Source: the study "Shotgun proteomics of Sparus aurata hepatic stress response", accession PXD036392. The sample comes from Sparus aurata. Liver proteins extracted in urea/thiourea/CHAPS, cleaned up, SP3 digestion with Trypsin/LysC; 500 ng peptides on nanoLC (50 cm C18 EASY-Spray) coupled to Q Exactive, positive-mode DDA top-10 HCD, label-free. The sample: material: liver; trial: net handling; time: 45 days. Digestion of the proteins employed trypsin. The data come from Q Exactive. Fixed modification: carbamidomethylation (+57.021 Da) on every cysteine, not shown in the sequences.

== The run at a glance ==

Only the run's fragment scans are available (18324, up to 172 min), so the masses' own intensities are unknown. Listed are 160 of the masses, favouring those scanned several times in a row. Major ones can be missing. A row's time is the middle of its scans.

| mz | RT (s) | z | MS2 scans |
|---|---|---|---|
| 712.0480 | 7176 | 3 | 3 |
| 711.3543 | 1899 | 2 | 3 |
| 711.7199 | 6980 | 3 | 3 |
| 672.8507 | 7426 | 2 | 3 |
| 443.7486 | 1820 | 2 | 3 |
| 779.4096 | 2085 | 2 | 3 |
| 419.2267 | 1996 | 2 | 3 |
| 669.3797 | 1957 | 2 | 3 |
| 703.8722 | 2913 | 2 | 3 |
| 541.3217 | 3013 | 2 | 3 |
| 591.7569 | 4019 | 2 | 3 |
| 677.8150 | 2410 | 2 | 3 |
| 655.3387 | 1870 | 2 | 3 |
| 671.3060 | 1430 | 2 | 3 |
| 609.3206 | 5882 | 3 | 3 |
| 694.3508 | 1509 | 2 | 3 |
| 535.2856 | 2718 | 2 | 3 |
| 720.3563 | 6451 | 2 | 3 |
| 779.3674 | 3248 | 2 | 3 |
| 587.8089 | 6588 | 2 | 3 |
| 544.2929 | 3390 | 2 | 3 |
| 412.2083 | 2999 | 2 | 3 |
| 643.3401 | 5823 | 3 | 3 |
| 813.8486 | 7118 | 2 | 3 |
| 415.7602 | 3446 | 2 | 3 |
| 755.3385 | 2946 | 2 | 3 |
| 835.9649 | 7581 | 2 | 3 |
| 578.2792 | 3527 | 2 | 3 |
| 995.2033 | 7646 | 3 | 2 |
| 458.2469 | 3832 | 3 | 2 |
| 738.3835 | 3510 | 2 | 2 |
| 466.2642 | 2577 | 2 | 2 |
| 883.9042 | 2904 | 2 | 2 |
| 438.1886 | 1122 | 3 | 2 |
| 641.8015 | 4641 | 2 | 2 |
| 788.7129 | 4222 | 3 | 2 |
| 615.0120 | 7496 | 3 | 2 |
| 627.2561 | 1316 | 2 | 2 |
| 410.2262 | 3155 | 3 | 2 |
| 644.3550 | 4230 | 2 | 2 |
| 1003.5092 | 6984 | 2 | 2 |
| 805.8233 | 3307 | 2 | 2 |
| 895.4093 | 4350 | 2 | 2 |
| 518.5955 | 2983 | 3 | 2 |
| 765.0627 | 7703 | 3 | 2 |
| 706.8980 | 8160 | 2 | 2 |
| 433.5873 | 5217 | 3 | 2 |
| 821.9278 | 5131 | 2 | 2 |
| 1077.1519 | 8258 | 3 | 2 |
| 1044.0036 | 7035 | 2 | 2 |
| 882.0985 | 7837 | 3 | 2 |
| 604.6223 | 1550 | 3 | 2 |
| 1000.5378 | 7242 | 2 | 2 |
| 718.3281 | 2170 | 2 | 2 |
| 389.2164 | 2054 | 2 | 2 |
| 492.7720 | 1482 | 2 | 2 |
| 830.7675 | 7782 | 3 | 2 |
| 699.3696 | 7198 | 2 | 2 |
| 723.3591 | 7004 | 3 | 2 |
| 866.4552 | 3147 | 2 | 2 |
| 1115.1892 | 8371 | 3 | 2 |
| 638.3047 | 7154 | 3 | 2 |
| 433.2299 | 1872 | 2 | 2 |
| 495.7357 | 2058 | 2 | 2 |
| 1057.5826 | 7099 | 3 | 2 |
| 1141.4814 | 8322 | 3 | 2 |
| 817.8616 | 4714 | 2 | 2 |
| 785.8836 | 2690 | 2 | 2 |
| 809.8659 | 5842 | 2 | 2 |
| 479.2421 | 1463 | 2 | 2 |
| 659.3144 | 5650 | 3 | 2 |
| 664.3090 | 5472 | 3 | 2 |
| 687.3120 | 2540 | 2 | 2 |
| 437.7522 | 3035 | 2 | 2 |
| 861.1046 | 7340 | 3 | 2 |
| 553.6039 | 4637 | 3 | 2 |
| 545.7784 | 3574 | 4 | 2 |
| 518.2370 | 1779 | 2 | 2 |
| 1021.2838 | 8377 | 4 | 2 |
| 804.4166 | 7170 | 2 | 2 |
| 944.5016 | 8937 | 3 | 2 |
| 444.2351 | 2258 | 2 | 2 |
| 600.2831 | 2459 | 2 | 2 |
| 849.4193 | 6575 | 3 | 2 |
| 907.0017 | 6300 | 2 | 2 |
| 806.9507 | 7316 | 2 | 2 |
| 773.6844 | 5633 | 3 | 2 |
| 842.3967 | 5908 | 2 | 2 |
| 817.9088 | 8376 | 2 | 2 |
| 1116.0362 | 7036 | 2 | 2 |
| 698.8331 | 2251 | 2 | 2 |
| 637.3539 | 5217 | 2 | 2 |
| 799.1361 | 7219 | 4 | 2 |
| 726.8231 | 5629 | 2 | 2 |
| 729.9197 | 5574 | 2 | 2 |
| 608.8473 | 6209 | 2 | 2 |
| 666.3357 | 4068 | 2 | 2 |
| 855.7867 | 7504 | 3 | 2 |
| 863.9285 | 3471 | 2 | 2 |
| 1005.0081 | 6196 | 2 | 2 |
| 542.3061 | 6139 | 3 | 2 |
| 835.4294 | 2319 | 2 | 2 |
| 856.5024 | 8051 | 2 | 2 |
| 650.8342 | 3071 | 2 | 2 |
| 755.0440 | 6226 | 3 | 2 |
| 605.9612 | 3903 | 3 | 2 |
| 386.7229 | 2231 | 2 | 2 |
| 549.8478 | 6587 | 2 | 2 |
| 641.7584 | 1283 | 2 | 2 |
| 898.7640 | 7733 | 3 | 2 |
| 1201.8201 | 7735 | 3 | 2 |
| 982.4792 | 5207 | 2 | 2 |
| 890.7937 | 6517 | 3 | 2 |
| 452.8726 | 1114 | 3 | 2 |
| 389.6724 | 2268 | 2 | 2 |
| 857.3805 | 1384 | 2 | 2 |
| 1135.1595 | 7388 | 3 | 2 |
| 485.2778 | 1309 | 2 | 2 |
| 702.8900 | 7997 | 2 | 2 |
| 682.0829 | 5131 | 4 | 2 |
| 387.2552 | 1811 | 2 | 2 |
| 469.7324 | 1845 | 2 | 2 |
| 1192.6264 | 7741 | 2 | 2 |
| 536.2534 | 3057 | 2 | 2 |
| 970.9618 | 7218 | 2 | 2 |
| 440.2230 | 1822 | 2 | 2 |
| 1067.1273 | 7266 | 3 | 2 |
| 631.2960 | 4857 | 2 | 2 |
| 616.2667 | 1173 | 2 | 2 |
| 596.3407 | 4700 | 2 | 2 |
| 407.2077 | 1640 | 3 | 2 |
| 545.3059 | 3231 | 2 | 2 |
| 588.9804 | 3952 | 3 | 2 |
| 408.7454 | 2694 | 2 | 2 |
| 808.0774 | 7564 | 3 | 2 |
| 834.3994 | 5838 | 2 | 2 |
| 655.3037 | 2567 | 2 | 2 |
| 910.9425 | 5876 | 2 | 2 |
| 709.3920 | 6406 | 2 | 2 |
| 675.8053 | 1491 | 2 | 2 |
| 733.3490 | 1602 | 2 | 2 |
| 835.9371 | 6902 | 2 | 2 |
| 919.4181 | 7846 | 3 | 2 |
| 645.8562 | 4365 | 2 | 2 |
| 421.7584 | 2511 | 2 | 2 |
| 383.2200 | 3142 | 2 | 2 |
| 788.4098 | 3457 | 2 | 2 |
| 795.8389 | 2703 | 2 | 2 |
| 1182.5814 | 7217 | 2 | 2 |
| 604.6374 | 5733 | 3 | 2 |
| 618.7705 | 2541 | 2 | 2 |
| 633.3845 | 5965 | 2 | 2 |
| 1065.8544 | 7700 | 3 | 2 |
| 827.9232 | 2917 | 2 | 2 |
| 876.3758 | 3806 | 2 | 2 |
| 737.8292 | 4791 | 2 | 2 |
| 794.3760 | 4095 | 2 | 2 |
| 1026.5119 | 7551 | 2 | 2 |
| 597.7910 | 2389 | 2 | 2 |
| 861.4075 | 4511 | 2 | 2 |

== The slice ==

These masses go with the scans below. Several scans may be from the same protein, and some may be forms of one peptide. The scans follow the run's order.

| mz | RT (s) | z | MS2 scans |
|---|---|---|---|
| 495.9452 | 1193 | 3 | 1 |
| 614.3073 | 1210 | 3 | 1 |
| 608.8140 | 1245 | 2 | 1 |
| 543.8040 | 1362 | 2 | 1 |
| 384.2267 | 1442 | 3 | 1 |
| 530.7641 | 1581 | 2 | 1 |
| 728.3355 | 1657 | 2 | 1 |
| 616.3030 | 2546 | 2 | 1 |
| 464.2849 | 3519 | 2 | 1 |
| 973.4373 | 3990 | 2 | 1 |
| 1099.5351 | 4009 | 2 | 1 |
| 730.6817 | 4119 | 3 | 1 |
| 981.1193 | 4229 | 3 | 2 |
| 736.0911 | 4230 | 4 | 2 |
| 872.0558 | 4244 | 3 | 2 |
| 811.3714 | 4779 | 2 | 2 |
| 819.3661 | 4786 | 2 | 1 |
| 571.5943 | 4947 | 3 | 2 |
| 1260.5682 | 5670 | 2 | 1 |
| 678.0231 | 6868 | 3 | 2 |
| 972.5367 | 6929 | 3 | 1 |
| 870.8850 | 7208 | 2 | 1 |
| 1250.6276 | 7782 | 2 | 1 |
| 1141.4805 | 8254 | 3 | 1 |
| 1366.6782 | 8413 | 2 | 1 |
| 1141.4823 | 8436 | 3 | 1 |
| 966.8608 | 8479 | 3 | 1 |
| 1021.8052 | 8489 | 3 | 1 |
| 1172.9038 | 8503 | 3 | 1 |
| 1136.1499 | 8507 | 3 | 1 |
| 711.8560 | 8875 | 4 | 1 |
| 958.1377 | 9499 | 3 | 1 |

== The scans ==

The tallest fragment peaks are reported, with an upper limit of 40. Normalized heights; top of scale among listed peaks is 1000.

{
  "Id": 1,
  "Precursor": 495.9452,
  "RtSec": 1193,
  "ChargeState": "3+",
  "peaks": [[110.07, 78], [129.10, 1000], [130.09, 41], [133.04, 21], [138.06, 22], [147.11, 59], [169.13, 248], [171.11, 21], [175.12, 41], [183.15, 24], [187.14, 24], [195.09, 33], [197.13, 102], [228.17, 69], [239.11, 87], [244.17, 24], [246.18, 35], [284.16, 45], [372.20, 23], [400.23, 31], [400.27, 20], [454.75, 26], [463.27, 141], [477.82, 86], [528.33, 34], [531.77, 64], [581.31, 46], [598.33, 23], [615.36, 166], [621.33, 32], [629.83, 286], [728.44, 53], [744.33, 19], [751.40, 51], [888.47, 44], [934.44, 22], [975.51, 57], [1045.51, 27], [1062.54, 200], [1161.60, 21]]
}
Ions assigned: 129.10 -> y1-H2O, 130.09 -> y1-NH3, 133.04 -> C(cam) immonium, 147.11 -> y1, 228.17 -> b2, 244.17 -> y2, 284.16 -> int. PVS, 372.20 -> int. SQR, 400.27 -> y3, 528.33 -> y4, 531.77 -> y9 2+, 581.31 -> y10 2+, 598.33 -> y5-NH3, 615.36 -> y5, 629.83 -> y11 2+, 728.44 -> y6, 888.47 -> y7, 975.51 -> y8, 1045.51 -> y9-NH3, 1062.54 -> y9, 1161.60 -> y10
Best hit: VKPVSSCISQRPK, firm
Protein: a variant or close relative of Alpha-2-macroglobulin domain-containing protein (LOC115568597, A0A671V1M2)

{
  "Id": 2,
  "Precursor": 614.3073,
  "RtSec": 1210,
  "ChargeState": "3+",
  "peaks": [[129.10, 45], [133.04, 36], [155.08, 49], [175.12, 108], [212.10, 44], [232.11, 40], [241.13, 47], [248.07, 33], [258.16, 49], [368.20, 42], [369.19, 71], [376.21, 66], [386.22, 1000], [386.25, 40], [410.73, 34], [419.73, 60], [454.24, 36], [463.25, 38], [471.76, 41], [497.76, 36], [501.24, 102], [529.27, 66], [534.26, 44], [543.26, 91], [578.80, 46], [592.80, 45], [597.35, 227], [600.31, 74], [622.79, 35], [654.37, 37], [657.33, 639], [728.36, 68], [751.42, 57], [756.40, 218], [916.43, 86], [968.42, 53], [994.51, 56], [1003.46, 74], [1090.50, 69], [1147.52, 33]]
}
Ions assigned: 133.04 -> C(cam) immonium, 155.08 -> int. PG, 175.12 -> y1, 212.10 -> int. PN, 241.13 -> b2-NH3, 248.07 -> int. SC, 258.16 -> b2, 368.20 -> y3-H2O, 369.19 -> y3-NH3, 376.21 -> b7 2+, 386.22 -> y3, 386.25 -> b3, 410.73 -> b8-H2O 2+, 419.73 -> b8 2+, 454.24 -> b9-H2O 2+, 463.25 -> b9 2+, 501.24 -> y4, 534.26 -> b10-H2O 2+, 543.26 -> b10 2+, 592.80 -> b11 2+, 597.35 -> b5, 600.31 -> y5, 622.79 -> y12 2+, 657.33 -> y6, 728.36 -> b14 2+, 751.42 -> b7, 756.40 -> y7, 916.43 -> y8, 1003.46 -> y9, 1090.50 -> y10, 1147.52 -> y11
Best hit: TRKPNPGSSCVGVDPNR, firm
Protein: Carboxypeptidase A1 (CPA1, A0A671V097)

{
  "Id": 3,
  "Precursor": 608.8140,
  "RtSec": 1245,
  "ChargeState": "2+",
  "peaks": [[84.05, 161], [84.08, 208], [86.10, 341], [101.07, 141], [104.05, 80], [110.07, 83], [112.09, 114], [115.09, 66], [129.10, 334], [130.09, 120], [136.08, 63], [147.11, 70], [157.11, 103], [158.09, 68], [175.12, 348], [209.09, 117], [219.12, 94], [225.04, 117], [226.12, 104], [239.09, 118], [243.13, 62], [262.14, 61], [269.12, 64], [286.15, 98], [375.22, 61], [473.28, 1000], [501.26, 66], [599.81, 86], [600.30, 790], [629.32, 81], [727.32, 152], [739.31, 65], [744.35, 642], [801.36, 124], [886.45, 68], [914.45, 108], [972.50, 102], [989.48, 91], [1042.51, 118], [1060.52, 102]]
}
Ions assigned: 84.05 -> Q-NH3 immonium, 86.10 -> L/I immonium, 101.07 -> Q immonium, 104.05 -> M immonium, 112.09 -> R-NH3 immonium, 157.11 -> y1-H2O, 158.09 -> y1-NH3, 175.12 -> y1, 286.15 -> y2-NH3, 473.28 -> y4, 501.26 -> b5, 599.81 -> prec-H2O 2+, 600.30 -> prec-NH3 2+, 629.32 -> b6, 727.32 -> b7-NH3, 744.35 -> b7, 801.36 -> b8, 886.45 -> a9, 914.45 -> b9, 989.48 -> y9, 1042.51 -> b10, 1060.52 -> y10
Best hit: RAAAMQDGLQR, firm
Protein: Formimidoyltransferase-cyclodeaminase (FTCD, A0A671YZ77)

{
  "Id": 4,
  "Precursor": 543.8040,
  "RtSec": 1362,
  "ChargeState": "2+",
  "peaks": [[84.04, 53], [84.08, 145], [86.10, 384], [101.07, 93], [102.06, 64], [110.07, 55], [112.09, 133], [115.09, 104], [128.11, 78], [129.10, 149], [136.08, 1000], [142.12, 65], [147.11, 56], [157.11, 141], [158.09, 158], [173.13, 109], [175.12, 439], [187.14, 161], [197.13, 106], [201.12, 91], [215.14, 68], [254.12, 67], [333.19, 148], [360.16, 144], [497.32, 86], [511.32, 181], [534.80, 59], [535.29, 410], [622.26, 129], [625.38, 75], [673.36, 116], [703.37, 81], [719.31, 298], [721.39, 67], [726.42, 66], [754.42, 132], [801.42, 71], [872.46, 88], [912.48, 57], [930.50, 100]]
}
Ions assigned: 84.04 -> E-H2O immonium, 86.10 -> L/I immonium, 101.07 -> Q immonium, 102.06 -> E immonium, 112.09 -> R-NH3 immonium, 157.11 -> y1-H2O, 158.09 -> y1-NH3, 175.12 -> y1, 254.12 -> b2-NH3, 333.19 -> y3, 497.32 -> b4, 534.80 -> prec-H2O 2+, 535.29 -> prec-NH3 2+, 625.38 -> b5, 703.37 -> y6, 726.42 -> a6, 754.42 -> b6, 912.48 -> b8, 930.50 -> y8
Best hit: RNILQESAR, firm
Protein: Si:ch211-153b23.5 (si:ch211-153b23.5, A0A671W9C1)

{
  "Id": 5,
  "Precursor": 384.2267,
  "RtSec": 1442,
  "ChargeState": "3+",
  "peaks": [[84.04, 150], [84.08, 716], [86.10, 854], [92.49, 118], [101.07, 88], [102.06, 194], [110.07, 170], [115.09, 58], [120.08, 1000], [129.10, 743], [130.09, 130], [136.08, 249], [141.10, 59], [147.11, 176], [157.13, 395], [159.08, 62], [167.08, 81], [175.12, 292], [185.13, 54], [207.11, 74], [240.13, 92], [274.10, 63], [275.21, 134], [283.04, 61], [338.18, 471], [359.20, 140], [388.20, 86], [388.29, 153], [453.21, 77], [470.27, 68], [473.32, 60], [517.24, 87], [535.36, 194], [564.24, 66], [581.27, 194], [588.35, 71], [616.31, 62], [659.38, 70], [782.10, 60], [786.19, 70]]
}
Ions assigned: 84.04 -> E-H2O immonium, 84.08 -> K-NH3 immonium, 86.10 -> L/I immonium, 101.07 -> Q immonium, 102.06 -> E immonium, 120.08 -> b2-H2O 2+, 129.10 -> y1-H2O, 130.09 -> y1-NH3, 147.11 -> y1, 240.13 -> b2-NH3, 275.21 -> y2, 388.20 -> b3, 388.29 -> y3, 517.24 -> b4, 535.36 -> y4, 616.31 -> b5
Best hit: KQMEVFIKK, firm
Protein: Betaine homocysteine methyltransferase (BHMT, Q1KMD2)

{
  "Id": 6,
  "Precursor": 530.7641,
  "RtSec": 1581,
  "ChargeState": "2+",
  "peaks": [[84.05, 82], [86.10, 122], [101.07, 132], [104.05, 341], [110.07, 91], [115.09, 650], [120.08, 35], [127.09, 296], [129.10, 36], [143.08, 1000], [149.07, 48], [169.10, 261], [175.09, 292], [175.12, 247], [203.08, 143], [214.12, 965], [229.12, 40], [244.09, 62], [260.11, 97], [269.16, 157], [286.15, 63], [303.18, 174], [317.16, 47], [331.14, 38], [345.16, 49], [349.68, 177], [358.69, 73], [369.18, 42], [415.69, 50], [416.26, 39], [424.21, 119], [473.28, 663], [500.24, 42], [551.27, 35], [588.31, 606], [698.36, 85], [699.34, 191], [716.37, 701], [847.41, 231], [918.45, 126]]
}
Against scan 3, the neutral mass is about 156.10 Da lighter. The peaks in common include scan 3's y1 and y4. Shifted by that mass: scan 3's b5 to 345.16 (b4 here).
Ions assigned: 84.05 -> Q-NH3 immonium, 86.10 -> L/I immonium, 101.07 -> Q immonium, 104.05 -> M immonium, 115.09 -> a2, 143.08 -> b2, 175.09 -> int. AM-CO, 175.12 -> y1, 203.08 -> int. AM, 214.12 -> b3, 244.09 -> int. QD, 260.11 -> int. MQ, 286.15 -> y2-NH3, 303.18 -> y2, 317.16 -> a4, 331.14 -> int. AMQ, 345.16 -> b4, 349.68 -> y6-H2O 2+, 358.69 -> y6 2+, 415.69 -> y7-NH3 2+, 416.26 -> y3, 424.21 -> y7 2+, 473.28 -> y4, 588.31 -> y5, 698.36 -> y6-H2O, 699.34 -> y6-NH3, 716.37 -> y6, 847.41 -> y7, 918.45 -> y8
Best hit: AAAMQDGLQR, firm
Protein: Formimidoyltransferase-cyclodeaminase (FTCD, A0A671YZ77)

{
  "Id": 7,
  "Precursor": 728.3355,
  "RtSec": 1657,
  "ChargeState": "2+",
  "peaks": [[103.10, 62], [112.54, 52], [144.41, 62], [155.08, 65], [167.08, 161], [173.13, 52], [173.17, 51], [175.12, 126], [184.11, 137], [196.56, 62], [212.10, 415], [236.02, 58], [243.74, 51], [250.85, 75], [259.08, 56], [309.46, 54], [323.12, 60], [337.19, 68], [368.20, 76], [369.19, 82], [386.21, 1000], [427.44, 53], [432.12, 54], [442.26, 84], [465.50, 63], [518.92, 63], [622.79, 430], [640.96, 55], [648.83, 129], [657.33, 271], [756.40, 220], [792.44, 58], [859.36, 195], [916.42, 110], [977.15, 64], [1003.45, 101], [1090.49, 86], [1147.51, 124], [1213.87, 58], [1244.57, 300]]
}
Against scan 2, this peptide measures about 385.24 Da lighter. The peaks in common include scan 2's y3, y6, y7, y8, y9, y10, y11 and y12 2+. Moved by the same mass: that scan's b5 to 212.10 (b2 here).
Ions assigned: 155.08 -> int. PG, 175.12 -> y1, 184.11 -> a2, 212.10 -> b2, 368.20 -> y3-H2O, 369.19 -> y3-NH3, 386.21 -> y3, 622.79 -> y12 2+, 657.33 -> y6, 756.40 -> y7, 916.42 -> y8, 1003.45 -> y9, 1090.49 -> y10, 1147.51 -> y11, 1244.57 -> y12
Best hit: PNPGSSCVGVDPNR, firm
Protein: Carboxypeptidase A1 (CPA1, A0A671V097)

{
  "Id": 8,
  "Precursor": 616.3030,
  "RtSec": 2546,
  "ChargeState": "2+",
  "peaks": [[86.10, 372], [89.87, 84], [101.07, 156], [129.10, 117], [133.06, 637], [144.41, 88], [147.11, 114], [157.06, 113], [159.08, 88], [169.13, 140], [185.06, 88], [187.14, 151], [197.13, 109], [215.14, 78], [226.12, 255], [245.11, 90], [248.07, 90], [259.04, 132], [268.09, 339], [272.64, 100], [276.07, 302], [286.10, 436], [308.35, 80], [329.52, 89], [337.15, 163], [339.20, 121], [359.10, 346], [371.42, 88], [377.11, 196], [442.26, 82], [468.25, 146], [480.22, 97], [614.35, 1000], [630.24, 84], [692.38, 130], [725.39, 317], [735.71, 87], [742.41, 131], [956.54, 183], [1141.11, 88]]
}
Ions assigned: 86.10 -> L/I immonium, 101.07 -> Q immonium, 129.10 -> y1-H2O, 147.11 -> y1, 187.14 -> int. TI-CO, 197.13 -> int. TI-H2O, 215.14 -> int. TI, 226.12 -> int. QP, 248.07 -> a2, 276.07 -> b2, 339.20 -> int. IQP, 359.10 -> b3-H2O, 377.11 -> b3, 468.25 -> int. PQLE, 614.35 -> y5, 725.39 -> y6-NH3, 742.41 -> y6, 956.54 -> y8
Best hit: DCTIQPQLEK, firm
Protein: Si:ch211-153b23.5 (si:ch211-153b23.5, A0A671W9C1)

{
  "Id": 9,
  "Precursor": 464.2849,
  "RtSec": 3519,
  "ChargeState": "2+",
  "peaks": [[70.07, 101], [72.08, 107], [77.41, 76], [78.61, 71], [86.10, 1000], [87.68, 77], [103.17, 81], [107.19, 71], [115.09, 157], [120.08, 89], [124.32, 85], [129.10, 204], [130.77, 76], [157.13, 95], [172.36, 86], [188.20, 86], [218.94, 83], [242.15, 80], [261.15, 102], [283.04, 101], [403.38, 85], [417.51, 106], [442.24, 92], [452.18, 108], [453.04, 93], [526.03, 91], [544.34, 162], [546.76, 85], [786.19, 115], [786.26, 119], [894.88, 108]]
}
Ions assigned: 70.07 -> P immonium, 86.10 -> L/I immonium, 129.10 -> y1-H2O, 261.15 -> y3
Best hit: KPQLISGGK, tentative
Protein: Phospholipase ABHD3 (ABHD3, A0A671XZI6), if the peptide is right

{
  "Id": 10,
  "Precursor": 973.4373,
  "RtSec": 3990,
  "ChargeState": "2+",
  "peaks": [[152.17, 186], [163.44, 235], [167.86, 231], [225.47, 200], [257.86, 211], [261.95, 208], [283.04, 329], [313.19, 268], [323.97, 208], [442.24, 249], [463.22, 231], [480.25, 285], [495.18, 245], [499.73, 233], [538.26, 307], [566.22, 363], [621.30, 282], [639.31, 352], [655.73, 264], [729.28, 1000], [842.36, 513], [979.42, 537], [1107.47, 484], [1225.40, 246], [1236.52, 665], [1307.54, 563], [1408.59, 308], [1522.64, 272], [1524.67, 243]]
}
Ions assigned: 313.19 -> int. LAQ, 495.18 -> y3, 538.26 -> b5, 566.22 -> y4, 621.30 -> b6-H2O, 639.31 -> b6, 729.28 -> y5, 842.36 -> y6, 979.42 -> y7, 1107.47 -> y9, 1236.52 -> y10, 1307.54 -> y11, 1408.59 -> y12, 1522.64 -> y13
Best hit: (pyro)-QLAQNTAEGAHIYACCR, firm
Protein: Zgc:158868 (zgc:158868, A0A671Y4L5)

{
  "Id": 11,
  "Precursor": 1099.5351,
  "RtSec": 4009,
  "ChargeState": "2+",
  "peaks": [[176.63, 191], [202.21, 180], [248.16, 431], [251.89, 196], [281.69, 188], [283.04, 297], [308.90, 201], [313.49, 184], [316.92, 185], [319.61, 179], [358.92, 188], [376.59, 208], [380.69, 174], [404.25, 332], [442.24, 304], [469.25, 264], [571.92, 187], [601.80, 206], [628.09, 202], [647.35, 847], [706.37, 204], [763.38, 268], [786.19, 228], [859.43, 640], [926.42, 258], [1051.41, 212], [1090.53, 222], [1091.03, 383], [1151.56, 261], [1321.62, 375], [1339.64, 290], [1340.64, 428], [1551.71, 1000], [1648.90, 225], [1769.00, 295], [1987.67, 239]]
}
Ions assigned: 248.16 -> y2, 404.25 -> y4, 469.25 -> b5, 647.35 -> y6, 859.43 -> y8, 926.42 -> b18 2+, 1090.53 -> prec-H2O 2+, 1091.03 -> prec-NH3 2+, 1151.56 -> b11, 1321.62 -> b13-H2O, 1339.64 -> b13, 1340.64 -> b13 13C, 1551.71 -> b15
Best hit: PASGRPQCPSLSTPDGWGVTK, good
Protein: a variant or close relative of Betaine homocysteine methyltransferase (BHMT, Q1KMD2)

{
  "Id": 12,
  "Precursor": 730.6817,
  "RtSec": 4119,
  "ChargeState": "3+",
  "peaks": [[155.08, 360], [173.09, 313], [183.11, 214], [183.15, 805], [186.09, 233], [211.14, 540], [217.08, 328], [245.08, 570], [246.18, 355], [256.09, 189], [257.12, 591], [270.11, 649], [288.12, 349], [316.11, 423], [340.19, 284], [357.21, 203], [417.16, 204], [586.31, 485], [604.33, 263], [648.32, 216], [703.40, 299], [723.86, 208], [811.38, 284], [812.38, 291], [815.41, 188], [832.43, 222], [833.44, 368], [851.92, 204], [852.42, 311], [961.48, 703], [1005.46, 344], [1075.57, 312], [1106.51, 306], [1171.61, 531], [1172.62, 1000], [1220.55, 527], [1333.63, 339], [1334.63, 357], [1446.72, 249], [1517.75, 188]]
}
Ions assigned: 155.08 -> b2-H2O, 173.09 -> b2, 246.18 -> y2, 257.12 -> int. AGQ, 270.11 -> b3-H2O, 288.12 -> b3, 316.11 -> int. DEA, 357.21 -> y3-H2O, 417.16 -> b4, 648.32 -> y6, 723.86 -> y13 2+, 811.38 -> y7, 812.38 -> y7 13C, 851.92 -> y16 2+, 852.42 -> y16 2+ 13C, 1005.46 -> y9, 1106.51 -> y10, 1220.55 -> y11, 1333.63 -> y12, 1334.63 -> y12 13C, 1446.72 -> y13, 1517.75 -> y14
Best hit: ATDEAGQALLNTGHYASDEVK, firm
Protein: Spectrin alpha chain, non-erythrocytic 1 (SPTAN1, A0A671Y1K4)

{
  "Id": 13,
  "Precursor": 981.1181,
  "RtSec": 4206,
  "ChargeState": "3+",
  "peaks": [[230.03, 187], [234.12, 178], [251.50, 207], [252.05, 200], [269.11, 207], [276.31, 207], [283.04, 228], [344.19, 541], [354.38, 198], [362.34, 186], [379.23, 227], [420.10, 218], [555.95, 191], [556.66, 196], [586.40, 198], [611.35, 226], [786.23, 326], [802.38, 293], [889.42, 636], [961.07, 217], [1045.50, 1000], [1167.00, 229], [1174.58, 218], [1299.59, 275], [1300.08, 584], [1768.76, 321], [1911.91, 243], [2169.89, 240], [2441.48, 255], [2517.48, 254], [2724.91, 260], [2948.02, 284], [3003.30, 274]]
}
Ions assigned: 344.19 -> b4, 611.35 -> b7, 802.38 -> y7, 889.42 -> y8, 1045.50 -> y10, 1299.59 -> y25 2+, 1300.08 -> y25 2+ 13C, 1768.76 -> y17
Best hit: TGGKPVAASMCIGPEGDMHGVSPAECAVR, tentative
Protein: Betaine homocysteine methyltransferase (BHMT, Q1KMD2), if the peptide is right

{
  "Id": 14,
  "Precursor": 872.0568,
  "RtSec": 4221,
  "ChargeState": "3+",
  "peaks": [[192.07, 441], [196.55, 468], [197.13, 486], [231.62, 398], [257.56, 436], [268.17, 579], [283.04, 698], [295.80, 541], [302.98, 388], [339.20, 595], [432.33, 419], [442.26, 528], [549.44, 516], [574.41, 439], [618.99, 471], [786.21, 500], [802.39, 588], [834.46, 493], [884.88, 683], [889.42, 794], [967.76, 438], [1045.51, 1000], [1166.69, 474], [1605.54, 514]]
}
Ions assigned: 197.13 -> b2, 268.17 -> b3, 339.20 -> b4, 802.39 -> y7, 884.88 -> y17 2+, 889.42 -> y8, 1045.51 -> y10
Best hit: PVAASM(ox)CIGPEGDMHGVSPAECAVR, good
Protein: Betaine homocysteine methyltransferase (BHMT, Q1KMD2)

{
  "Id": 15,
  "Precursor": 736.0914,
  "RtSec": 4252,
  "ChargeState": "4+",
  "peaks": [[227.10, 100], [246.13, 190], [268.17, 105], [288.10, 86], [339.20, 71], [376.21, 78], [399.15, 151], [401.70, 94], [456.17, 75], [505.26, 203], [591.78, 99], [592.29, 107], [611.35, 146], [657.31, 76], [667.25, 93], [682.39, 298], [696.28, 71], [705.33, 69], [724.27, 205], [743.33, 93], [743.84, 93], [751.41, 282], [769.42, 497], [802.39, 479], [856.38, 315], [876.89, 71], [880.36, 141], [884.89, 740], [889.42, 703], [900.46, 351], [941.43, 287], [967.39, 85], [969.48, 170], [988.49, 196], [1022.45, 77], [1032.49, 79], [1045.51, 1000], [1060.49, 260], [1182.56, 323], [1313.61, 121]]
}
Compared with scan 14, this peptide measures about 327.19 Da heavier. Shared peaks include that scan's y7, y8, y10 and y17 2+.
Ions assigned: 227.10 -> int. PE, 268.17 -> int. PVA, 339.20 -> int. PVAA, 376.21 -> b9-H2O 2+, 399.15 -> int. PEGD, 401.70 -> y7 2+, 505.26 -> y4, 591.78 -> y11 2+, 592.29 -> y11 2+ 13C, 611.35 -> b7, 657.31 -> y12 2+, 667.25 -> int. PEGDMH, 682.39 -> b8, 705.33 -> y6, 743.33 -> y14 2+, 743.84 -> y14 2+ 13C, 751.41 -> b9-H2O, 769.42 -> b9, 802.39 -> y7, 856.38 -> y16 2+, 884.89 -> y17 2+, 889.42 -> y8, 900.46 -> b10, 941.43 -> y18 2+, 988.49 -> y9, 1045.51 -> y10, 1060.49 -> b11, 1182.56 -> y11, 1313.61 -> y12
Best hit: TGGKPVAASMCIGPEGDMHGVSPAECAVR, firm
Protein: Betaine homocysteine methyltransferase (BHMT, Q1KMD2)

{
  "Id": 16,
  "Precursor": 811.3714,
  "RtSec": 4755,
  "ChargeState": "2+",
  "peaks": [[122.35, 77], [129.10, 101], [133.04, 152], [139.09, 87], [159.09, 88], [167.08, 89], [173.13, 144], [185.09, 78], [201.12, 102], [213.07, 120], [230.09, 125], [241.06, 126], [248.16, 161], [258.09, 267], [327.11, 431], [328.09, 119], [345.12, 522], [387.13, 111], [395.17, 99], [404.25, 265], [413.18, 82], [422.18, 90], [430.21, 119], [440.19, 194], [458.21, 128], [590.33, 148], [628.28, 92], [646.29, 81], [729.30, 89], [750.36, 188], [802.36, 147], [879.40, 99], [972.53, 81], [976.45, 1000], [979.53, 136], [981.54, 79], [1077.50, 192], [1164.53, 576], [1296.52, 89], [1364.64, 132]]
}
Ions assigned: 129.10 -> y1-H2O, 133.04 -> a1, 159.09 -> W immonium, 167.08 -> int. PS-H2O, 173.13 -> int. SL-CO, 185.09 -> int. PS, 201.12 -> int. SL, 230.09 -> a2, 248.16 -> y2, 258.09 -> b2, 327.11 -> b3-H2O, 345.12 -> b3, 387.13 -> int. PEC, 404.25 -> y4, 430.21 -> a4, 440.19 -> b4-H2O, 458.21 -> b4, 590.33 -> y5, 628.28 -> b6-H2O, 646.29 -> b6, 729.30 -> int. PECWGV, 750.36 -> y6, 802.36 -> prec-H2O 2+, 879.40 -> y7, 976.45 -> y8, 1077.50 -> y9, 1164.53 -> y10, 1364.64 -> y12
Best hit: CPSLSTPECWGVTK, firm
Protein: Betaine homocysteine methyltransferase (BHMT, Q1KMD2)

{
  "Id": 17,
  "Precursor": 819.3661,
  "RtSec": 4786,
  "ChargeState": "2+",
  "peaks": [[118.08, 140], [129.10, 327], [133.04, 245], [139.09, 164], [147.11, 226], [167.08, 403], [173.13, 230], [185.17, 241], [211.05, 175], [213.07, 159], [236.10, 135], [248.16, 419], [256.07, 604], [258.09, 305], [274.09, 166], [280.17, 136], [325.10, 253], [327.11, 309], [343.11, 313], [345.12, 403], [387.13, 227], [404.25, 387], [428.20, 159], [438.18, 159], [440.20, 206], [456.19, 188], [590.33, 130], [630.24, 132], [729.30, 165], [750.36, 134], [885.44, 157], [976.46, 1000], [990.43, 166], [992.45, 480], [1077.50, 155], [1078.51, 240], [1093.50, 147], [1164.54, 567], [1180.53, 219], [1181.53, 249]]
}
Ions assigned: 129.10 -> y1-H2O, 133.04 -> a1, 147.11 -> y1, 248.16 -> y2, 258.09 -> b2, 327.11 -> b3-H2O, 345.12 -> b3, 404.25 -> y4, 440.20 -> b4-H2O, 590.33 -> y5, 750.36 -> y6, 992.45 -> y8, 1093.50 -> y9, 1180.53 -> y10, 1181.53 -> y10 13C
Best hit: CPSLSTP(ox)ECWGVTK, speculative / CP(ox)SLSTPECWGVTK, speculative
Protein: Betaine homocysteine methyltransferase (BHMT, Q1KMD2), if the peptide is right

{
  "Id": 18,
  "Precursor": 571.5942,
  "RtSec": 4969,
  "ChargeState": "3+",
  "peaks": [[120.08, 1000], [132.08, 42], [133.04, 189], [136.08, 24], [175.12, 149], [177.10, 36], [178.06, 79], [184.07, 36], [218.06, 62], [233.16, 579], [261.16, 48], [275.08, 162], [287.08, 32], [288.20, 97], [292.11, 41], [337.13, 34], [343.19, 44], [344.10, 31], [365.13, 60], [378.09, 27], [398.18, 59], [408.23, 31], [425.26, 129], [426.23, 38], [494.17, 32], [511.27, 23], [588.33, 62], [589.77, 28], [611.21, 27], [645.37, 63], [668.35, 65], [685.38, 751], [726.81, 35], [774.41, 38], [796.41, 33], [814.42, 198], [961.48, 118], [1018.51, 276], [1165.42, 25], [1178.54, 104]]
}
Ions assigned: 120.08 -> F immonium, 133.04 -> C(cam) immonium, 136.08 -> Y immonium, 175.12 -> y1, 218.06 -> int. GC, 233.16 -> a2, 261.16 -> b2, 275.08 -> int. GGC, 288.20 -> y2, 343.19 -> y5 2+, 365.13 -> int. CGF, 378.09 -> int. GCC, 398.18 -> int. PYH, 408.23 -> y3-NH3, 425.26 -> y3, 494.17 -> int. CGFE, 511.27 -> int. PYHI, 588.33 -> y4, 589.77 -> y9 2+, 668.35 -> y5-NH3, 685.38 -> y5, 726.81 -> y12 2+, 796.41 -> y6-H2O, 814.42 -> y6, 961.48 -> y7, 1018.51 -> y8, 1178.54 -> y9
Best hit: FIGGCCGFEPYHIR, firm
Protein: Betaine homocysteine methyltransferase (BHMT, Q1KMD2)

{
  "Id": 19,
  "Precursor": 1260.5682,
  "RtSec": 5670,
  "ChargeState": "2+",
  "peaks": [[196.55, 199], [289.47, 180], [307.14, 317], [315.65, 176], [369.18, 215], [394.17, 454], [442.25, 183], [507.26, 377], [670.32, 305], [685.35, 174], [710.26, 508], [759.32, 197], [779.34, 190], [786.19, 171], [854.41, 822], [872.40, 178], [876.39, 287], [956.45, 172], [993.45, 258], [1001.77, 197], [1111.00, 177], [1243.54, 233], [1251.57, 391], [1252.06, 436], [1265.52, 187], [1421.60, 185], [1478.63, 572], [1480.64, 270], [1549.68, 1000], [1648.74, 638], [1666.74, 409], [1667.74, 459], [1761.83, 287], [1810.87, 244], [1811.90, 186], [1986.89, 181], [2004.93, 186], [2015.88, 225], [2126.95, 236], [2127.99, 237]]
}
Ions assigned: no assignments
Best hit: no confident match

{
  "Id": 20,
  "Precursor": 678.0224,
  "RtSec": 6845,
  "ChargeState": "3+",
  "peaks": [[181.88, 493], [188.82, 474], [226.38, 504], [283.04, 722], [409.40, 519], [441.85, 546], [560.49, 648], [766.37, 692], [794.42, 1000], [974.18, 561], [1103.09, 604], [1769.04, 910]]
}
Ions assigned: 766.37 -> y7, 794.42 -> b7
Best hit: LAEMLHVPVYLYGEAAQK, tentative
Protein: Formimidoyltransferase-cyclodeaminase (FTCD, A0A671YZ77), if the peptide is right

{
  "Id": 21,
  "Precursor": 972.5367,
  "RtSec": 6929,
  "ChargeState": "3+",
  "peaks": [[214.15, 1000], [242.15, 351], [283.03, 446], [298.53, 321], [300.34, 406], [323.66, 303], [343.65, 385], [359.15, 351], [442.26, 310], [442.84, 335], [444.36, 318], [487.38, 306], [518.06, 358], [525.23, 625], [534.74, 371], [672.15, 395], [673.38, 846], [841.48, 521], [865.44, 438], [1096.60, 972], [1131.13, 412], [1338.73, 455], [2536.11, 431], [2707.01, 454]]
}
Ions assigned: 214.15 -> a2, 242.15 -> b2, 525.23 -> b6-NH3, 673.38 -> y7, 841.48 -> y9, 865.44 -> b9-NH3, 1096.60 -> y12, 1131.13 -> y23 2+, 1338.73 -> y14
Best hit: QIGADGLNLLINNAAVNKPASPAPLSATGK, tentative
Protein: Zgc:158868 (zgc:158868, A0A671Y4L5), if the peptide is right

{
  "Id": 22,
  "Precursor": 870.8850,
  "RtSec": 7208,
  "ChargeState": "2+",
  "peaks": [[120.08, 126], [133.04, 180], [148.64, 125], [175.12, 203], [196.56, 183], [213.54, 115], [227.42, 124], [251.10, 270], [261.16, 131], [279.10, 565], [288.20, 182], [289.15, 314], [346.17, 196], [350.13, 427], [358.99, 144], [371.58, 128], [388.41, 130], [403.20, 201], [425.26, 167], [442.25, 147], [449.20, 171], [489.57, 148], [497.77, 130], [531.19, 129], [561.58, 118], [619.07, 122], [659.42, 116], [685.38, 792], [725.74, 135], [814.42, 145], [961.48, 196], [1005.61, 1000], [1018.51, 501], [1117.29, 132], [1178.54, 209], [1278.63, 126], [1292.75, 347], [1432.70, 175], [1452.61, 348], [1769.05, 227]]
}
Compared with scan 18, this peptide measures about 27.99 Da heavier. Recurring here: scan 18's y1, y2, y3, y5, y6, y7, y8 and y9. Moved by the same mass: scan 18's b2 to 289.15.
Ions assigned: 120.08 -> F immonium, 133.04 -> C(cam) immonium, 175.12 -> y1, 261.16 -> a2, 288.20 -> y2, 289.15 -> b2, 346.17 -> b3, 403.20 -> b4, 425.26 -> y3, 685.38 -> y5, 814.42 -> y6, 961.48 -> y7, 1018.51 -> y8, 1178.54 -> y9, 1452.61 -> y12
Best hit: (fo)-FIGGCCGFEPYHIR, good
Protein: Betaine homocysteine methyltransferase (BHMT, Q1KMD2)

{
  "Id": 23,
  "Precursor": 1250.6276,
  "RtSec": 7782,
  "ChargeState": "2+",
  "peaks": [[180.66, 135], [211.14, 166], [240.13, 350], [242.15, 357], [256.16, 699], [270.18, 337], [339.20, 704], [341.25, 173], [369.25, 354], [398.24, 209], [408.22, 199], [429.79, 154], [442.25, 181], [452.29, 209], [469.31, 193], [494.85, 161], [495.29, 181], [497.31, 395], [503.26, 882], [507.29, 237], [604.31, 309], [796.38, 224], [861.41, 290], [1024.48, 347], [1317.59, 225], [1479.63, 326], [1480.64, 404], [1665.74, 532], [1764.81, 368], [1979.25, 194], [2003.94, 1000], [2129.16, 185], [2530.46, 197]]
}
Ions assigned: 240.13 -> int. PAA, 242.15 -> int. LQ, 256.16 -> b3, 270.18 -> int. GVL, 339.20 -> int. LQP, 341.25 -> a4, 369.25 -> b4, 398.24 -> int. GVLQ, 469.31 -> a5, 497.31 -> b5, 503.26 -> y4, 604.31 -> y5, 861.41 -> y7, 1024.48 -> y8, 1665.74 -> y13, 1764.81 -> y14, 2003.94 -> y17
Best hit: VGVLQPAAVSVYEYYEQTPCVK, good
Protein: Complement C3-like (LOC115582874, A0A671YQN5)

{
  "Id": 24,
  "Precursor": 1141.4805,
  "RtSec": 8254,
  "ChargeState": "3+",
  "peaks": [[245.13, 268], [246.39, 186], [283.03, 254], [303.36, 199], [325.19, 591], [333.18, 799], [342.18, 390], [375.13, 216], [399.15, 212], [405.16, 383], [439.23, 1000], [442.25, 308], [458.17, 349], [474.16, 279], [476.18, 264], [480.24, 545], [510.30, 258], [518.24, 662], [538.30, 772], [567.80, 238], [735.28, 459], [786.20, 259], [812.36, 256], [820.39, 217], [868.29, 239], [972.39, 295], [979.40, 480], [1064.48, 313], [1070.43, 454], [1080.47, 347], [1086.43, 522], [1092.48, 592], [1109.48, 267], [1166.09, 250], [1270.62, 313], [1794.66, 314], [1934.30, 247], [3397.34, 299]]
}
Ions assigned: 325.19 -> int. PVQ, 333.18 -> y3, 342.18 -> int. VQN, 375.13 -> int. DVC, 405.16 -> int. CPF, 439.23 -> int. PVQN, 458.17 -> b5-H2O, 476.18 -> b5, 480.24 -> y4, 518.24 -> int. CPFI, 538.30 -> int. PVQNV, 735.28 -> b7, 812.36 -> y7, 972.39 -> y8, 979.40 -> b9, 1086.43 -> y9, 1092.48 -> b10
Best hit: TGAMDVCPFIPVQNVSMDDCVNCANM(ox)FGEK, good
Protein: Formimidoyltransferase-cyclodeaminase (FTCD, A0A671YZ77)

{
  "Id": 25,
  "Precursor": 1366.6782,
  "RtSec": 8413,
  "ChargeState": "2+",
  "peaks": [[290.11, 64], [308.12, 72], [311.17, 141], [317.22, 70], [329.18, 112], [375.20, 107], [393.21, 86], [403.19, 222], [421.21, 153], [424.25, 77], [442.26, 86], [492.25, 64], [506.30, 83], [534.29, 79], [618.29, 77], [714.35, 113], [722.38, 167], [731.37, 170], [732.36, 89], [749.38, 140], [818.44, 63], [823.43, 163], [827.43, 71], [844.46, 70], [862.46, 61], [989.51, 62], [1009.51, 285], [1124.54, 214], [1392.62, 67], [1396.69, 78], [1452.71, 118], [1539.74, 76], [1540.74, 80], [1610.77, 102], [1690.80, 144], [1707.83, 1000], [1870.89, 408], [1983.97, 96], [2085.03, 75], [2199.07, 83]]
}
Ions assigned: 290.11 -> b3-H2O, 308.12 -> b3, 311.17 -> int. INT-H2O, 317.22 -> y3, 329.18 -> int. INT, 393.21 -> a4, 403.19 -> b4-H2O, 421.21 -> b4, 442.26 -> int. IINT, 492.25 -> int. NTIY, 506.30 -> a5, 534.29 -> b5, 722.38 -> y6, 731.37 -> b7-H2O, 732.36 -> b7-NH3, 749.38 -> b7, 823.43 -> y7, 844.46 -> b8-H2O, 862.46 -> b8, 1009.51 -> y8, 1124.54 -> y9, 1452.71 -> y13, 1539.74 -> y14, 1540.74 -> y14 13C, 1610.77 -> y15, 1690.80 -> y16-NH3, 1707.83 -> y16, 1870.89 -> y17, 1983.97 -> y18, 2085.03 -> y19, 2199.07 -> y20
Best hit: YGSIINTIYPASGGTIDWTYNQGIK, firm
Protein: Carboxypeptidase A1 (CPA1, A0A671V097)

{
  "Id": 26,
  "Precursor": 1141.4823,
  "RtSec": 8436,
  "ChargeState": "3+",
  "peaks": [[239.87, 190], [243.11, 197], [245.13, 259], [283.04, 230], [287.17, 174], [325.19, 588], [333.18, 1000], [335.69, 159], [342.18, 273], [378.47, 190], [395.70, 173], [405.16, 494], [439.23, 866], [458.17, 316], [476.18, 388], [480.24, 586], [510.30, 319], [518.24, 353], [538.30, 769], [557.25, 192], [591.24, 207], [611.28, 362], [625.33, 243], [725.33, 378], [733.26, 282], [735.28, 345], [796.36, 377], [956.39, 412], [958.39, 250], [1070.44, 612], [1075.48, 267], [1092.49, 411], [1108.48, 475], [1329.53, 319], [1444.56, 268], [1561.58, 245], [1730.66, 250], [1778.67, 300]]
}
The same precursor as scan 24, but 3 min later. A modification may sit on another residue here, which would move the fragments between the two sites. The peaks in common include that scan's b5, b7, b10, y3 and y4.
Ions assigned: 243.11 -> int. QN, 245.13 -> int. PF, 325.19 -> int. PVQ, 333.18 -> y3, 342.18 -> int. VQN, 405.16 -> int. CPF, 439.23 -> int. PVQN, 458.17 -> b5-H2O, 476.18 -> b5, 480.24 -> y4, 518.24 -> int. CPFI, 538.30 -> int. PVQNV, 611.28 -> y5, 625.33 -> int. PVQNVS, 725.33 -> y6, 735.28 -> b7, 796.36 -> y7, 956.39 -> y8, 1070.44 -> y9, 1092.49 -> b10, 1329.53 -> y11, 1444.56 -> y12
Best hit: TGAMDVCPFIPVQNVSM(ox)DDCVNCANMFGEK, good
Protein: Formimidoyltransferase-cyclodeaminase (FTCD, A0A671YZ77)

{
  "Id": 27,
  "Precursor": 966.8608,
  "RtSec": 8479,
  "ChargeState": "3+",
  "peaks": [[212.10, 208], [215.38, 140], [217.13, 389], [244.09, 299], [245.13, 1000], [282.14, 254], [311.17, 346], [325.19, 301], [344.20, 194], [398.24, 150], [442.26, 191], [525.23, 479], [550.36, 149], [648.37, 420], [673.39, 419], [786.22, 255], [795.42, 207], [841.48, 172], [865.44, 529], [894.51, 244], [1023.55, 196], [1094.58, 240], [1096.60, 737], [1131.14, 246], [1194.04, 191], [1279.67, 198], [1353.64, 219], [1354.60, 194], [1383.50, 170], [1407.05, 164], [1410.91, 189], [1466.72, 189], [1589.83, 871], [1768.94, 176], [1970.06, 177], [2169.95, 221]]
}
Ions assigned: 244.09 -> int. GAD, 282.14 -> b3, 398.24 -> int. GLNL, 525.23 -> b6, 673.39 -> y7, 841.48 -> y9, 865.44 -> b9, 1096.60 -> y12, 1131.14 -> y23 2+
Best hit: (pyro)-QIGADGLNLLINNAAVNKPASPAPLSATGK, tentative
Protein: Zgc:158868 (zgc:158868, A0A671Y4L5), if the peptide is right

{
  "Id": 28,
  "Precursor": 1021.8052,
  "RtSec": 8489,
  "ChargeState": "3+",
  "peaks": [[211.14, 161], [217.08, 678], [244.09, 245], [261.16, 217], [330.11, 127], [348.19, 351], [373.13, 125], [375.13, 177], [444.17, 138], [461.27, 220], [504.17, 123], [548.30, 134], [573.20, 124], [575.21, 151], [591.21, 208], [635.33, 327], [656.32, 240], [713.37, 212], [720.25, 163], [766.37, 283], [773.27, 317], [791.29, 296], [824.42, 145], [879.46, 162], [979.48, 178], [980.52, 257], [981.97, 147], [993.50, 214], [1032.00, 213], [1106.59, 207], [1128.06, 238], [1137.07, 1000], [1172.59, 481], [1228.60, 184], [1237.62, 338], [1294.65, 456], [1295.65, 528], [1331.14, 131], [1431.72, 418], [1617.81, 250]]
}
Ions assigned: 211.14 -> int. PL, 217.08 -> b2, 244.09 -> int. QD, 261.16 -> y2, 330.11 -> b3-H2O, 348.19 -> y3, 373.13 -> int. GGEE, 375.13 -> int. MGGE, 461.27 -> y4, 548.30 -> y5, 573.20 -> b6-H2O, 591.21 -> b6, 635.33 -> y6, 656.32 -> int. PLTTQD, 720.25 -> b7, 766.37 -> y7, 773.27 -> b8-H2O, 791.29 -> b8, 879.46 -> y8, 993.50 -> y9, 1032.00 -> y19 2+, 1106.59 -> y10, 1128.06 -> y21-H2O 2+, 1137.07 -> y21 2+, 1172.59 -> y22 2+, 1228.60 -> y23-NH3 2+, 1237.62 -> y11, 1294.65 -> y12, 1295.65 -> y12 13C, 1431.72 -> y13, 1617.81 -> y15
Best hit: TDMGGEEAPLTTQDSVHGMLNLMSSLSNK, firm
Protein: Zgc:158868 (zgc:158868, A0A671Y4L5)

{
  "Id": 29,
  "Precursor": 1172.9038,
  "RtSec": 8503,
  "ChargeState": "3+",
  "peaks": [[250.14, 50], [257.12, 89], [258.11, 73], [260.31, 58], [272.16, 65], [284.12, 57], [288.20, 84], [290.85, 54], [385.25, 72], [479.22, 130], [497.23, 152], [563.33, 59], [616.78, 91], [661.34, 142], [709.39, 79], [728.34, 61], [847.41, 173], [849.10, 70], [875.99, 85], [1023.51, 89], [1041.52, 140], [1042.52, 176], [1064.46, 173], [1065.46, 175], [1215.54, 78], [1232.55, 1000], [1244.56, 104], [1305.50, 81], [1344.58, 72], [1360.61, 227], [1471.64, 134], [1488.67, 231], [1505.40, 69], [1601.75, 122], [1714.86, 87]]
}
Ions assigned: 257.12 -> int. QQ, 258.11 -> b2, 272.16 -> int. SAL, 288.20 -> y2, 385.25 -> int. GTLI, 497.23 -> b5-H2O, 616.78 -> y11 2+, 661.34 -> y5, 709.39 -> b7-H2O, 847.41 -> y7, 1023.51 -> b10-H2O, 1041.52 -> b10, 1042.52 -> b10 13C, 1064.46 -> y9, 1065.46 -> y9 13C, 1232.55 -> y11, 1360.61 -> y12, 1471.64 -> y13-NH3, 1488.67 -> y13, 1601.75 -> y14
Best hit: EQVSALVENAISGQSMGTLIQQPAGCGEQNMIR, good
Protein: Complement C3-like (LOC115582874, A0A671YQN5)

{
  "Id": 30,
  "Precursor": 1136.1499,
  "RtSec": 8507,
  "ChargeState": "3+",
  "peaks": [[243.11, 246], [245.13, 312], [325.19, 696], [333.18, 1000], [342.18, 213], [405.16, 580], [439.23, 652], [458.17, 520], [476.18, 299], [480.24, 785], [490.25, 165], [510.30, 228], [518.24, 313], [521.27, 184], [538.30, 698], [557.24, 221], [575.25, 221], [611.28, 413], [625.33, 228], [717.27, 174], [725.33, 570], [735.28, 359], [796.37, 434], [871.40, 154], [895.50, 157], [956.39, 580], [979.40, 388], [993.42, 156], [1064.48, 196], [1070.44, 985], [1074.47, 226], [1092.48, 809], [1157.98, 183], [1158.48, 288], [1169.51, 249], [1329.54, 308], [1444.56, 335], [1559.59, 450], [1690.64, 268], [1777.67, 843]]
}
Relative to scan 24, the neutral mass is about 15.99 Da lighter. Shared peaks include that scan's b5, b7, b9, b10, y3 and y4. Moved by the same mass: scan 24's y7 to 796.37, y8 to 956.39, y9 to 1070.44.
Ions assigned: 243.11 -> int. QN, 245.13 -> int. PF, 325.19 -> int. PVQ, 333.18 -> y3, 342.18 -> int. VQN, 405.16 -> int. CPF, 439.23 -> int. PVQN, 458.17 -> b5-H2O, 476.18 -> b5, 480.24 -> y4, 518.24 -> int. CPFI, 538.30 -> int. PVQNV, 557.24 -> b6-H2O, 575.25 -> b6, 611.28 -> y5, 625.33 -> int. PVQNVS, 717.27 -> b7-H2O, 725.33 -> y6, 735.28 -> b7, 796.37 -> y7, 956.39 -> y8, 979.40 -> b9, 1064.48 -> a10, 1070.44 -> y9, 1074.47 -> b10-H2O, 1092.48 -> b10, 1157.98 -> y20 2+, 1158.48 -> y20 2+ 13C, 1169.51 -> y10, 1329.54 -> y11, 1444.56 -> y12, 1559.59 -> y13, 1690.64 -> y14, 1777.67 -> y15
Best hit: TGAMDVCPFIPVQNVSMDDCVNCANMFGEK, firm
Protein: Formimidoyltransferase-cyclodeaminase (FTCD, A0A671YZ77)

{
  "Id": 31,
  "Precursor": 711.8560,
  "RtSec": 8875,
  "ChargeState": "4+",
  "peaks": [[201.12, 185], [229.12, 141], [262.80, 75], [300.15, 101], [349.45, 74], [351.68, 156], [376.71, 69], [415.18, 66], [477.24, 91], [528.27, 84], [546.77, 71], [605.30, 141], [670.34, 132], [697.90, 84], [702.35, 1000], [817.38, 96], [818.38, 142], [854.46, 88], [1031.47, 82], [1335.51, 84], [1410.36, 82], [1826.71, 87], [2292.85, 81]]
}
Ions assigned: 201.12 -> a2, 229.12 -> b2, 300.15 -> int. IDA, 351.68 -> y7 2+, 477.24 -> y4, 528.27 -> b5, 605.30 -> y6, 702.35 -> y7, 817.38 -> y8, 854.46 -> b9, 1031.47 -> y10
Best hit: EVIDAIAAAISGTAGCSLLDVDPGASTNR, good
Protein: Formimidoyltransferase-cyclodeaminase (FTCD, A0A671YZ77)

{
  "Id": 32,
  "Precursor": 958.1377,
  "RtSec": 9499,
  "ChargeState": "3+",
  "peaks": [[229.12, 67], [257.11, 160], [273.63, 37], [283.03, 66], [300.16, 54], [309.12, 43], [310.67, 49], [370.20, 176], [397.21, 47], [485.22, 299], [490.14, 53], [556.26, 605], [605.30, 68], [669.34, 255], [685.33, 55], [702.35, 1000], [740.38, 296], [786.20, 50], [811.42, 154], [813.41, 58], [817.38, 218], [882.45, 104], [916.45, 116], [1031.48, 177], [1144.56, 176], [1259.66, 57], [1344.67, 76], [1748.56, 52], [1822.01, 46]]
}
Relative to scan 31, the neutral mass is about 28.00 Da heavier. The peaks in common include that scan's y6, y7, y8 and y10. Shifted by that mass: that scan's b2 to 257.11, b5 to 556.26, b9 to 882.45.
Ions assigned: 229.12 -> a2, 257.11 -> b2, 300.16 -> int. IDA, 370.20 -> b3, 485.22 -> b4, 556.26 -> b5, 605.30 -> y6, 669.34 -> b6, 685.33 -> y7-NH3, 702.35 -> y7, 740.38 -> b7, 811.42 -> b8, 817.38 -> y8, 882.45 -> b9, 916.45 -> y9, 1031.48 -> y10, 1144.56 -> y11, 1344.67 -> y13
Best hit: (fo)-EVIDAIAAAISGTAGCSLLDVDPGASTNR, good
Protein: Formimidoyltransferase-cyclodeaminase (FTCD, A0A671YZ77)

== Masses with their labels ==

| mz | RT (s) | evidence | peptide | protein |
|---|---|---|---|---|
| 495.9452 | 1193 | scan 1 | VKPVSSCISQRPK | a variant or close relative of Alpha-2-macroglobulin domain-containing protein (A0A671V1M2) |
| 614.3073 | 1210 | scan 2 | TRKPNPGSSCVGVDPNR | CPA1 |
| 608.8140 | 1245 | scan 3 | RAAAMQDGLQR | FTCD |
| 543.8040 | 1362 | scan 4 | RNILQESAR | si:ch211-153b23.5 |
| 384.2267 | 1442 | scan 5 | KQMEVFIKK | BHMT |
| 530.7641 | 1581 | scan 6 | AAAMQDGLQR | FTCD |
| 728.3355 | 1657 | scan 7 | PNPGSSCVGVDPNR | CPA1 |
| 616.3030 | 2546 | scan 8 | DCTIQPQLEK | si:ch211-153b23.5 |
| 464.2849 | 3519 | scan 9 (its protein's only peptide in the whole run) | KPQLISGGK (only a guess) | ABHD3, if the peptide is right (rests on one peptide) |
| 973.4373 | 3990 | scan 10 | (pyro)-QLAQNTAEGAHIYACCR | Zgc:158868 (A0A671Y4L5) |
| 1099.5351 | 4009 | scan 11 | PASGRPQCPSLSTPDGWGVTK | a variant or close relative of BHMT |
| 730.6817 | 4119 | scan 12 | ATDEAGQALLNTGHYASDEVK | SPTAN1 |
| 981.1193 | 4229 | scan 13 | TGGKPVAASMCIGPEGDMHGVSPAECAVR (uncertain) | BHMT, if the peptide is right |
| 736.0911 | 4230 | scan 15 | TGGKPVAASMCIGPEGDMHGVSPAECAVR | BHMT |
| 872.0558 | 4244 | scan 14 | PVAASM(ox)CIGPEGDMHGVSPAECAVR | BHMT |
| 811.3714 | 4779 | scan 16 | CPSLSTPECWGVTK | BHMT |
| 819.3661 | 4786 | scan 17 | CPSLSTP(ox)ECWGVTK (only a guess) | BHMT, if the peptide is right |
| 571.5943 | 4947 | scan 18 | FIGGCCGFEPYHIR | BHMT |
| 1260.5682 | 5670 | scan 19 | unlabelled | - |
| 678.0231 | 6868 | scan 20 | LAEMLHVPVYLYGEAAQK (uncertain) | FTCD, if the peptide is right |
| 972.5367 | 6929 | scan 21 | QIGADGLNLLINNAAVNKPASPAPLSATGK (uncertain) | Zgc:158868 (A0A671Y4L5), if the peptide is right |
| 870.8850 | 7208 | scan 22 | (fo)-FIGGCCGFEPYHIR | BHMT |
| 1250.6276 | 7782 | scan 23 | VGVLQPAAVSVYEYYEQTPCVK | Complement C3-like (A0A671YQN5) |
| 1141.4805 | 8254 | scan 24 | TGAMDVCPFIPVQNVSMDDCVNCANM(ox)FGEK | FTCD |
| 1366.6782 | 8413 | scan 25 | YGSIINTIYPASGGTIDWTYNQGIK | CPA1 |
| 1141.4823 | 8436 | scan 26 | TGAMDVCPFIPVQNVSM(ox)DDCVNCANMFGEK | FTCD |
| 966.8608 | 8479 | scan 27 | (pyro)-QIGADGLNLLINNAAVNKPASPAPLSATGK (uncertain) | Zgc:158868 (A0A671Y4L5), if the peptide is right |
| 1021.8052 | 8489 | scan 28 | TDMGGEEAPLTTQDSVHGMLNLMSSLSNK | Zgc:158868 (A0A671Y4L5) |
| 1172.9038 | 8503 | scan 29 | EQVSALVENAISGQSMGTLIQQPAGCGEQNMIR | Complement C3-like (A0A671YQN5) |
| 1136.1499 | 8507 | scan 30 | TGAMDVCPFIPVQNVSMDDCVNCANMFGEK | FTCD |
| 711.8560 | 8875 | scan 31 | EVIDAIAAAISGTAGCSLLDVDPGASTNR | FTCD |
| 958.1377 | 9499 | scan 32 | (fo)-EVIDAIAAAISGTAGCSLLDVDPGASTNR | FTCD |

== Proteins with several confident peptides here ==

- Scans 2, 7 and 25: 3 peptides of Carboxypeptidase A1 (CPA1, A0A671V097). These scans cover residues 252-268 and 363-387 of its 432 residues.
- Scans 3, 6, 24, 26, 30, 31 and 32: 4 peptides of Formimidoyltransferase-cyclodeaminase (FTCD, A0A671YZ77). These scans cover residues 18-46, 85-114 and 435-445 of its 539 residues. Scan 20 may belong here too.
- Scans 4 and 8: 2 peptides of Si:ch211-153b23.5 (si:ch211-153b23.5, A0A671W9C1). These scans cover residues 62-70 and 111-120 of its 224 residues.
- Scans 5, 11, 14, 15, 16, 18 and 22: 6 peptides of Betaine homocysteine methyltransferase (BHMT, Q1KMD2) or of its close relatives. Scans 13 and 17 may belong here too.
- Scans 10 and 28: 2 peptides of Zgc:158868 (zgc:158868, A0A671Y4L5). These scans cover residues 22-38 and 220-248 of its 263 residues. Scans 21 and 27 may belong here too.
- Scans 23 and 29: 2 peptides of Complement C3-like (LOC115582874, A0A671YQN5). These scans cover residues 983-1015 and 1461-1482 of its 1660 residues.